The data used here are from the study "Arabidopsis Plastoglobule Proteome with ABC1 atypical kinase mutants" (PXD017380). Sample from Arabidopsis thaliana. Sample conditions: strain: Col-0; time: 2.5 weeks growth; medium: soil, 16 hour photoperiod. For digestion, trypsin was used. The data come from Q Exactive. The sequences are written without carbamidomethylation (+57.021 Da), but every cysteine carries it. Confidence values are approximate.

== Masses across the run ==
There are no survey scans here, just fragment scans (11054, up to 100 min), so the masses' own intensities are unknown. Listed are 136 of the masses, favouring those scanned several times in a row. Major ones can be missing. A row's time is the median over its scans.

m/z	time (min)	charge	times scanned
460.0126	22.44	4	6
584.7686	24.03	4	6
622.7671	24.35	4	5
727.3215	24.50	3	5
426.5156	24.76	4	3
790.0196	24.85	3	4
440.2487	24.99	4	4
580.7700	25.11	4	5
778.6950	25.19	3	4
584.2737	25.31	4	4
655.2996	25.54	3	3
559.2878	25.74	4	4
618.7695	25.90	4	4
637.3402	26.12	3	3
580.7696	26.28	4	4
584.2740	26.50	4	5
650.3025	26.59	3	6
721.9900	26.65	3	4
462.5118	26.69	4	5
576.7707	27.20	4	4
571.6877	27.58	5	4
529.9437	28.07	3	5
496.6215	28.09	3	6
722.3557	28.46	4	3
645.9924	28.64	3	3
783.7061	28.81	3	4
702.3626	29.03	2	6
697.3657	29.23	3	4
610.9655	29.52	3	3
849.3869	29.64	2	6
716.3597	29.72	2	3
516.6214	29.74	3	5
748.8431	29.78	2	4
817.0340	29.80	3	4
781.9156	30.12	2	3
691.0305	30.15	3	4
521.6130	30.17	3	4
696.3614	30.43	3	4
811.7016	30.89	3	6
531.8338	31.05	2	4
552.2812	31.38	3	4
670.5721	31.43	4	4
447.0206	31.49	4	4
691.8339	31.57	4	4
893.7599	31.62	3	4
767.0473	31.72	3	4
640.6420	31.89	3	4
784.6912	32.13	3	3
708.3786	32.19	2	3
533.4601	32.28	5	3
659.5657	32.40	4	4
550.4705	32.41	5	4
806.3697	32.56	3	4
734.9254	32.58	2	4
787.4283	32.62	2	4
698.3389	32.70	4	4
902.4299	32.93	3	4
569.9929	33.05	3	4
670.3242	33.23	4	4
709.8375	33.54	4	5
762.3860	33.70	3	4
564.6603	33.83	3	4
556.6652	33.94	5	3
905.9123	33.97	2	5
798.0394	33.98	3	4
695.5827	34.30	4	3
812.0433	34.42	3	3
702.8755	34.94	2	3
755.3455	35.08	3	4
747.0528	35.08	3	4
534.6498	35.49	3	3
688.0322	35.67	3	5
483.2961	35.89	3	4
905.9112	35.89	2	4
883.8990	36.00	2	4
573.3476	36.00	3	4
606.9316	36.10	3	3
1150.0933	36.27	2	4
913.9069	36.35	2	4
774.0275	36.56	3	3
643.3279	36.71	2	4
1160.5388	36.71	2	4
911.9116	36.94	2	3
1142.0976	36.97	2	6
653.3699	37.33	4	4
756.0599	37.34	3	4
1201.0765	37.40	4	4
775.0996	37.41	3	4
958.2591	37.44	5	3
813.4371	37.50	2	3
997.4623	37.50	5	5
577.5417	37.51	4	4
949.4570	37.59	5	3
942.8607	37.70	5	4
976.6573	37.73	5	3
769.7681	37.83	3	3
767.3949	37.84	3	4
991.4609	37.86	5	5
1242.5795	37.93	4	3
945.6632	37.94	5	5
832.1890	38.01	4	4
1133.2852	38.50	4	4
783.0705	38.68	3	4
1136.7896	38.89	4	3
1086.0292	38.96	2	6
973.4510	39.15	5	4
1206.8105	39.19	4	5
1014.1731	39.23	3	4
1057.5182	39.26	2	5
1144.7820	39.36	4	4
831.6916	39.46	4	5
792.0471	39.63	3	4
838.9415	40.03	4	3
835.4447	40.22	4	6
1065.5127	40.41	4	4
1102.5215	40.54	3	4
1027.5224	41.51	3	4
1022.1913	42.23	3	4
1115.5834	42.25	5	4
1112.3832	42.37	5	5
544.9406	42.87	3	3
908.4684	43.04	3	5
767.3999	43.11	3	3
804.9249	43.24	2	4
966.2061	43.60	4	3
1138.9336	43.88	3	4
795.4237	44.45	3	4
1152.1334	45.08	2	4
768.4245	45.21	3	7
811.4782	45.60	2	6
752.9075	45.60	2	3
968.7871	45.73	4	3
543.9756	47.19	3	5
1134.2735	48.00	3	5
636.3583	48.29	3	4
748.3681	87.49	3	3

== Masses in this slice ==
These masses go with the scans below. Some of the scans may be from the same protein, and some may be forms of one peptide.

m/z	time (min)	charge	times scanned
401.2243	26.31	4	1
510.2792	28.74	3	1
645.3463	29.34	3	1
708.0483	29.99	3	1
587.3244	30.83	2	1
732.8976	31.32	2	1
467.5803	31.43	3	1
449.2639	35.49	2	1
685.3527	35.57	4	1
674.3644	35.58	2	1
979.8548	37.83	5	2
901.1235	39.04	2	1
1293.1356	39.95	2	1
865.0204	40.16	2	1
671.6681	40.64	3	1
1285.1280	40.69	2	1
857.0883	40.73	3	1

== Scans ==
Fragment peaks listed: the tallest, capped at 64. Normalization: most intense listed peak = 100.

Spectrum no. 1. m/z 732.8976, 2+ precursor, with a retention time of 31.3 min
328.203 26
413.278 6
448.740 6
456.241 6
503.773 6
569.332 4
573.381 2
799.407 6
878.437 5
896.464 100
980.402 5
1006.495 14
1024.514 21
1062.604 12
Fragment assignments:
- y7²⁺, 448.740
- b5, 569.332
- y6, 799.407
- y7-H2O, 878.437
- b8, 896.464
- y8-H2O, 1006.495
- y8, 1024.514
Peptide call: VLDIQPTEIH[+15.9949]QR, probability 35%

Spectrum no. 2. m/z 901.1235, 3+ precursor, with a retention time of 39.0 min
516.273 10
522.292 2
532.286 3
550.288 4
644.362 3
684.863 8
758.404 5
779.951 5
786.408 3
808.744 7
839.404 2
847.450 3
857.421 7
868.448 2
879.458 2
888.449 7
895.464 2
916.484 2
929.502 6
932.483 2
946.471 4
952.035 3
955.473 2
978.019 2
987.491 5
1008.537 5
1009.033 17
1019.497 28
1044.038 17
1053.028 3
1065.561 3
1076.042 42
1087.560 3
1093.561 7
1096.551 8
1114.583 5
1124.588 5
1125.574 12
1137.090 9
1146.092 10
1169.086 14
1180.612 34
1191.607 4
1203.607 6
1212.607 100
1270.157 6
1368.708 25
Fragment assignments:
- y5, 516.273
- a5, 522.292
- b5-H2O, 532.286
- b5, 550.288
- y6, 644.362
- y21³⁺, 808.744
- prec-CH4SO³⁺, 879.458
- y15²⁺, 888.449
- b16-H2O²⁺, 946.471
- b16²⁺, 955.473
- y17²⁺, 1019.497
- y18-CH4SO²⁺, 1044.038
- y18²⁺, 1076.042
- y19²⁺, 1125.574
- y20-CH4SO²⁺, 1137.090
- y20²⁺, 1169.086
- y21-CH4SO²⁺, 1180.612
- y21-H2O²⁺, 1203.607
- y21²⁺, 1212.607
Peptide call: YLSSVLFDELRKEAEEM[+15.9949]KPVSVD at M+1, probability 90%

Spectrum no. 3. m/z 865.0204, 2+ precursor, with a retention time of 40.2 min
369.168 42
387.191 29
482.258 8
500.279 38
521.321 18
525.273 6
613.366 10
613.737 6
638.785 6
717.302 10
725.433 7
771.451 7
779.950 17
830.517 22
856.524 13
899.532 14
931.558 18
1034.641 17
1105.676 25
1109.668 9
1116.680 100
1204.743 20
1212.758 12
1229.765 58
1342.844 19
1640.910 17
Fragment assignments:
- b4, 387.191
- b5-H2O, 482.258
- b5, 500.279
- y9-H2O²⁺, 521.321
- b6, 613.366
- y7, 830.517
- prec-NH3²⁺, 856.524
- b9, 899.532
- y8, 931.558
- b11, 1109.668
- y10, 1116.680
- y11-NH3, 1212.758
- y11, 1229.765
- y12, 1342.844
Peptide call: DASLLIGKTPLVFLNK, probability 90%

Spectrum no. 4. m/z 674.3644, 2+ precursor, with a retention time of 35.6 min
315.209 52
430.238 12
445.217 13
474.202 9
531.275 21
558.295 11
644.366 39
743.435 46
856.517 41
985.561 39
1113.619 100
Fragment assignments:
- y3, 315.209
- y4, 430.238
- b5-H2O, 474.202
- y5, 531.275
- y6, 644.366
- y7, 743.435
- y8, 856.517
- y9, 985.561
- y11, 1113.619
Peptide call: SFGAELVLTDPAK, probability 99%

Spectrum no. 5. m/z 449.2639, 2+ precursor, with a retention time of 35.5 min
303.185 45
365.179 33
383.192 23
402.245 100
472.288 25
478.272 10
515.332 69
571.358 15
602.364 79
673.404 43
Fragment assignments:
- b4-H2O, 365.179
- b4, 383.192
- y3, 402.245
- b5-H2O, 478.272
- y4, 515.332
- y5, 602.364
- y6, 673.404
Peptide call: [-17.0265]-QIASLVQR, probability 99%

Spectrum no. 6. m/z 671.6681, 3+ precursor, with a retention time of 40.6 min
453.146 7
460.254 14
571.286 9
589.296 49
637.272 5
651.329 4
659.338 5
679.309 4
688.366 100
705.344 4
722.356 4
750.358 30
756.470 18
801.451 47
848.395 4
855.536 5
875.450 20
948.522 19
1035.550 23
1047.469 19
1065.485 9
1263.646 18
Fragment assignments:
- internal YEC, 453.146
- y5, 460.254
- y6-H2O, 571.286
- y6, 589.296
- y13-NH3²⁺, 659.338
- b5, 679.309
- y7, 688.366
- a6, 722.356
- b6, 750.358
- y8, 801.451
- y9, 948.522
- y10, 1035.550
- b9-H2O, 1047.469
- b9, 1065.485
- y12, 1263.646
Peptide call: LLYECAPMSFIVEQAGGK, probability 90%

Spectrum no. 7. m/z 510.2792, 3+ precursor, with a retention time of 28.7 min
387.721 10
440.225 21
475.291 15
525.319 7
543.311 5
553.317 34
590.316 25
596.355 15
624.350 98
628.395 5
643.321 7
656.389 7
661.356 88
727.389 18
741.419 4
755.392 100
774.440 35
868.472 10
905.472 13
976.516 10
Fragment assignments:
- y7²⁺, 387.721
- b4, 440.225
- y4, 475.291
- a5, 525.319
- b5, 553.317
- y5, 590.316
- a6, 596.355
- b6, 624.350
- y6, 661.356
- b7, 755.392
- y7, 774.440
- b8, 868.472
- y8, 905.472
- y9, 976.516
Peptide call: DRPAIAMIADAEKK, probability 99%

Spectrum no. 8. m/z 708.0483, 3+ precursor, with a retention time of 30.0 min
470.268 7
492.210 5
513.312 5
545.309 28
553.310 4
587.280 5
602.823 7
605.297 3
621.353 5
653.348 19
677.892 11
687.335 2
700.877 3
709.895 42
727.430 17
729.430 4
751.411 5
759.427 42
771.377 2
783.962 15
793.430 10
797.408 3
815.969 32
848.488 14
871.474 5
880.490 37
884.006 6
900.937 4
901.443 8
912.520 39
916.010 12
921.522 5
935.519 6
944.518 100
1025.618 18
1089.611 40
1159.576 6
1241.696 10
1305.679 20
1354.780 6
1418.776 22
Compared with scan 4, the neutral mass is about 774.41 Da heavier. Shifted by that mass: scan 4's y3 to 1089.611 (y11 here), y5 to 1305.679 (y13 here), y6 to 1418.776 (y14 here).
Fragment assignments:
- b5, 492.210
- y11-CH4SO²⁺, 513.312
- y11²⁺, 545.309
- b6-H2O, 587.280
- y12²⁺, 602.823
- b6, 605.297
- y13-CH4SO²⁺, 621.353
- y13²⁺, 653.348
- y14-CH4SO²⁺, 677.892
- y14-H2O²⁺, 700.877
- y14²⁺, 709.895
- y15-CH4SO²⁺, 727.430
- y8-CH4SO, 729.430
- y15²⁺, 759.427
- y8, 793.430
- y16²⁺, 815.969
- y17-CH4SO²⁺, 848.488
- y17-H2O²⁺, 871.474
- y17²⁺, 880.490
- y18-CH4SO²⁺, 884.006
- y19-CH4SO²⁺, 912.520
- y18²⁺, 916.010
- y9, 921.522
- y19-H2O²⁺, 935.519
- y19²⁺, 944.518
- y11-CH4SO, 1025.618
- y11, 1089.611
- y13-CH4SO, 1241.696
- y13, 1305.679
- y14-CH4SO, 1354.780
- y14, 1418.776
Peptide call: SFGAELVLTDPAKGM[+15.9949]GGTVKK, probability 99%

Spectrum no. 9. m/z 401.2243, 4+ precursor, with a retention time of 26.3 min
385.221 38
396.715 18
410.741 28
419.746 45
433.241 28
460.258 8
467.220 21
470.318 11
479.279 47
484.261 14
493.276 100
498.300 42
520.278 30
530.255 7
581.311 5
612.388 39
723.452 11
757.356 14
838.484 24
Fragment assignments:
- b3, 385.221
- prec-H2O⁴⁺, 396.715
- b7-H2O²⁺, 410.741
- b7²⁺, 419.746
- y4, 433.241
- b8²⁺, 493.276
- b4, 498.300
- y5, 520.278
- b6, 723.452
- b7, 838.484
Peptide call: LRDLPKDFPSTNAK, probability 99%

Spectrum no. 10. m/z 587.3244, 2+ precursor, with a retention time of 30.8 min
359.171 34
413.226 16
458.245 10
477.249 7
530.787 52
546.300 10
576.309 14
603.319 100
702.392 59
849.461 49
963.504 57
Fragment assignments:
- internal PNF, 359.171
- internal PNFV, 458.245
- y11²⁺, 530.787
- y6, 546.300
- y7, 603.319
- y8, 702.392
- y9, 849.461
- y10, 963.504
Peptide call: IPNFVGASAAAR, probability 99%

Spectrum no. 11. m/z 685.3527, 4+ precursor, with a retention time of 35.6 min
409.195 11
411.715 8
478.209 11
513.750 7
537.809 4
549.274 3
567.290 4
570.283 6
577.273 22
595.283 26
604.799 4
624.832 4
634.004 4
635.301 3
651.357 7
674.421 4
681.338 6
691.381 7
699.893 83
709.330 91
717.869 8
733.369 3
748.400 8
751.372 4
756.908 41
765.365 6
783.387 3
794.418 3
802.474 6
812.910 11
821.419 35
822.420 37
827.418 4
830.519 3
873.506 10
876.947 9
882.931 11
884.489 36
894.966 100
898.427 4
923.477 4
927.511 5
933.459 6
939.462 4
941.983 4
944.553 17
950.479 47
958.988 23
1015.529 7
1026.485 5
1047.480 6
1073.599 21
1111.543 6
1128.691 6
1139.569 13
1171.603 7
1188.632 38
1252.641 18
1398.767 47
Fragment assignments:
- b8²⁺, 411.715
- b5-H2O, 478.209
- b10²⁺, 549.274
- a6, 567.290
- b6-H2O, 577.273
- b6, 595.283
- b11-H2O²⁺, 604.799
- y11²⁺, 651.357
- a7, 681.338
- y12-NH3²⁺, 691.381
- y12²⁺, 699.893
- b7, 709.330
- y19³⁺, 748.400
- y13²⁺, 756.908
- a8, 794.418
- y14-NH3²⁺, 812.910
- y14²⁺, 821.419
- b8, 822.420
- y7, 830.519
- y15²⁺, 894.966
- y8-NH3, 927.511
- b9-NH3, 933.459
- y8, 944.553
- b9, 950.479
- y16²⁺, 958.988
- y17²⁺, 1015.529
- y9, 1073.599
- y10-NH3, 1171.603
- y10, 1188.632
- y12, 1398.767
Peptide call: AHAESVNLQFENPLDENTAREILK, probability 99%

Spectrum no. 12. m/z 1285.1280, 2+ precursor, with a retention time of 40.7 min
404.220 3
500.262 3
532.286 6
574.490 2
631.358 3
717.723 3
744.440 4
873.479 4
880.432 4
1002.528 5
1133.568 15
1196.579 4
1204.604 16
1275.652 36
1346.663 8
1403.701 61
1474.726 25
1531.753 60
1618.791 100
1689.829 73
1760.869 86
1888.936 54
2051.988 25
Fragment assignments:
- b5-H2O, 500.262
- y4, 532.286
- y5, 631.358
- y6, 744.440
- y7, 873.479
- b8, 880.432
- y8, 1002.528
- y9, 1133.568
- y10, 1204.604
- y11, 1275.652
- y12, 1346.663
- y13, 1403.701
- y14, 1474.726
- y15, 1531.753
- y16, 1618.791
- y17, 1689.829
- y18, 1760.869
- y19, 1888.936
- y20, 2051.988
Peptide call: MVVSTYQAASGAGAAAMEELVQQTR, probability 99%

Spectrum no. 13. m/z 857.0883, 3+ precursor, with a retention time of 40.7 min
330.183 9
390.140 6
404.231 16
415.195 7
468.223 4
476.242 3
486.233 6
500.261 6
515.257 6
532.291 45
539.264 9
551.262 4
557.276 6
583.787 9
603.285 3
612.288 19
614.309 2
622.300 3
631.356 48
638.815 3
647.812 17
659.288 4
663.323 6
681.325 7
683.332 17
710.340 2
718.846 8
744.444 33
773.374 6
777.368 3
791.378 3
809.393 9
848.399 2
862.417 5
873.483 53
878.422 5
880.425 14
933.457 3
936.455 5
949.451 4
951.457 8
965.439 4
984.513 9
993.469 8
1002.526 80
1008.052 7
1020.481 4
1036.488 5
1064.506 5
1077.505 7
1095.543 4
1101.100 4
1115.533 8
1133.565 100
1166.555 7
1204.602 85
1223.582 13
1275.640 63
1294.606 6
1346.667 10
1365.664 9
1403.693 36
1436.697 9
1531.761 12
Same neutral mass as scan 12, in a different charge state and at about the same time. The peaks in common include that scan's y7, y8, y9, y10, y11, y12, y13 and y15.
Fragment assignments:
- b3, 330.183
- y3, 404.231
- b5-H2O, 500.261
- y4-NH3, 515.257
- y4, 532.291
- y5, 631.356
- b6-H2O, 663.323
- b6, 681.325
- y6, 744.444
- b7-H2O, 791.378
- b7, 809.393
- b8-H2O, 862.417
- y7, 873.483
- b8, 880.425
- b9-H2O, 933.457
- y19-NH3²⁺, 936.455
- b9, 951.457
- y8-H2O, 984.513
- y8, 1002.526
- b10-H2O, 1020.481
- b11-H2O, 1077.505
- y9-H2O, 1115.533
- y9, 1133.565
- b12, 1166.555
- y10, 1204.602
- b13, 1223.582
- y11, 1275.640
- b14, 1294.606
- y12, 1346.667
- b15, 1365.664
- y13, 1403.693
- b16, 1436.697
- y15, 1531.761
Peptide call: MVVSTYQAASGAGAAAMEELVQQTR, probability 99%

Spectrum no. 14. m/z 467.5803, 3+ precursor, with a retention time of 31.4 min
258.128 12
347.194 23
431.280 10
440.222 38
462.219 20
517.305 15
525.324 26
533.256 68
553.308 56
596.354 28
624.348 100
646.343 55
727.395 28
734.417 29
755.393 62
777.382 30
Against scan 7, this peptide measures about 128.10 Da lighter. Recurring here: scan 7's b4, b5, b6 and b7. Shifted by that mass: that scan's y4 to 347.194 (y3 here), y5 to 462.219 (y4 here), y6 to 533.256 (y5 here), y7 to 646.343 (y6 here), y8 to 777.382 (y7 here).
Fragment assignments:
- y5-H2O²⁺, 258.128
- y3, 347.194
- b4, 440.222
- y4, 462.219
- y5, 533.256
- b5, 553.308
- a6, 596.354
- b6, 624.348
- y6, 646.343
- a7, 727.395
- b7, 755.393
- y7, 777.382
Peptide call: DRPAIAMIADAEK, probability 99%

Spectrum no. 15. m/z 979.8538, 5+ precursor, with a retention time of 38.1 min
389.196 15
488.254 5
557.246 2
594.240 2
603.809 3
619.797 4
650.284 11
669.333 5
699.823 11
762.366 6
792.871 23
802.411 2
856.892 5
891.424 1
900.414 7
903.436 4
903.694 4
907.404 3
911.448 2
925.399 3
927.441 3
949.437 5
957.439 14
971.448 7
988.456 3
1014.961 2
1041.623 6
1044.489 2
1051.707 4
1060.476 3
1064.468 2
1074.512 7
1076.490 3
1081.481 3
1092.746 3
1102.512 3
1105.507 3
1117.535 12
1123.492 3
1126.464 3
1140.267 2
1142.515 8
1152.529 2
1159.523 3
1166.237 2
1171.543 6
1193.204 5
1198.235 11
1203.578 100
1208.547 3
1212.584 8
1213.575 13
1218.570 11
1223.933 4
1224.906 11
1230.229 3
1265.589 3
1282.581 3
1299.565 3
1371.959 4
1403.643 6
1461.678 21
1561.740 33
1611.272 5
Fragment assignments: no ion series assigned
Peptide call: no confident match

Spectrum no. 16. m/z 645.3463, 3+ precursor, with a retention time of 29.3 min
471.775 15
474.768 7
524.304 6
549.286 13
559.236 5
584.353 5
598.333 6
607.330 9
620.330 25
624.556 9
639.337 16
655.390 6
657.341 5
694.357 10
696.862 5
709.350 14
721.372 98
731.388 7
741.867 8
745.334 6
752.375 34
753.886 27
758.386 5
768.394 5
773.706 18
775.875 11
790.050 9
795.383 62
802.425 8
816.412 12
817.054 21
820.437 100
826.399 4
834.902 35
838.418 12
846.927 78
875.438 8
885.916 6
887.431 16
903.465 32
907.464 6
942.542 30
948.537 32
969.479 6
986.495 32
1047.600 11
Fragment assignments:
- y8²⁺, 474.768
- y9²⁺, 524.304
- y4, 549.286
- b10-H2O²⁺, 598.333
- b10²⁺, 607.330
- y5, 620.330
- b5, 657.341
- y12²⁺, 696.862
- y6, 721.372
- y13²⁺, 753.886
- b6, 758.386
- y7-H2O, 802.425
- y7, 820.437
- y14-NH3²⁺, 838.418
- y14²⁺, 846.927
- b7, 887.431
- y15²⁺, 903.465
- y8, 948.537
- b8-NH3, 969.479
- b8, 986.495
- y9, 1047.600
Peptide call: KIWNDTEVKVTATCIR, probability 99%

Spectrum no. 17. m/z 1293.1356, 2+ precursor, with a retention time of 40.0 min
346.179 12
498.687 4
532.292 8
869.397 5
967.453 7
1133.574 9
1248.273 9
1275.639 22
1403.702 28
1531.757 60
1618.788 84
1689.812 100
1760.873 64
Relative to scan 13, the neutral mass is about 16.01 Da heavier. Recurring here: that scan's y4, y9, y11, y13 and y15. Shifted by that mass: scan 13's b9 to 967.453.
Fragment assignments:
- b3, 346.179
- y4, 532.292
- b9, 967.453
- y9, 1133.574
- y11, 1275.639
- y13, 1403.702
- y15, 1531.757
- y16, 1618.788
- y17, 1689.812
- y18, 1760.873
Peptide call: M[+15.9949]VVSTYQAASGAGAAAMEELVQQTR, probability 90%

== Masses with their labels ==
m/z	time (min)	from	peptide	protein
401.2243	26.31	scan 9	LRDLPKDFPSTNAK	CYSC1
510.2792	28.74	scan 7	DRPAIAMIADAEKK	CYSC1
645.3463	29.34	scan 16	KIWNDTEVKVTATCIR	aspartate-semialdehyde dehydrogenase (A0A7G2DQT5)
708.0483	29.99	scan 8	SFGAELVLTDPAKGM[+15.9949]GGTVKK	CYSC1
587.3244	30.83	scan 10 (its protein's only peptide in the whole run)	IPNFVGASAAAR	COG0212 (rests on one peptide)
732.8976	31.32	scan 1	VLDIQPTEIH[+15.9949]QR (only a guess)	CFBP1, if the peptide is right
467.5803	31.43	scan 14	DRPAIAMIADAEK	CYSC1
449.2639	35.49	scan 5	[-17.0265]-QIASLVQR	CFBP1
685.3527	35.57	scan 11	AHAESVNLQFENPLDENTAREILK	aspartate-semialdehyde dehydrogenase (A0A7G2DQT5)
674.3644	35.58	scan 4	SFGAELVLTDPAK	CYSC1
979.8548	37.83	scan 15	unknown	-
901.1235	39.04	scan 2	YLSSVLFDELRKEAEEM[+15.9949]KPVSVD at M+1	CYSC1
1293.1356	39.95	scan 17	M[+15.9949]VVSTYQAASGAGAAAMEELVQQTR	aspartate-semialdehyde dehydrogenase (A0A7G2DQT5)
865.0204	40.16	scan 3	DASLLIGKTPLVFLNK	CYSC1
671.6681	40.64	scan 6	LLYECAPMSFIVEQAGGK	CFBP1
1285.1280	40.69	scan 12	MVVSTYQAASGAGAAAMEELVQQTR	aspartate-semialdehyde dehydrogenase (A0A7G2DQT5)
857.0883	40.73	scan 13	MVVSTYQAASGAGAAAMEELVQQTR	aspartate-semialdehyde dehydrogenase (A0A7G2DQT5)

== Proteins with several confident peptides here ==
- Scans 2, 3, 4, 7, 8, 9 and 14: 7 peptides of Bifunctional L-3-cyanoalanine synthase/cysteine synthase C1, mitochondrial (CYSC1, Q9S757). These scans cover residues 37-50, 52-67, 91-104, 155-175 and 346-368 of its 368 residues.
- Scans 5 and 6: 2 peptides of Fructose-1,6-bisphosphatase 1, chloroplastic (CFBP1, P25851). These scans cover residues 113-120 and 362-379 of its 417 residues. Scan 1 may belong here too.
- Scans 11, 12, 13, 16 and 17: 3 peptides of aspartate-semialdehyde dehydrogenase (AT9943_LOCUS1275, A0A7G2DQT5). These scans cover residues 455-479, 525-540 and 546-569 of its 639 residues.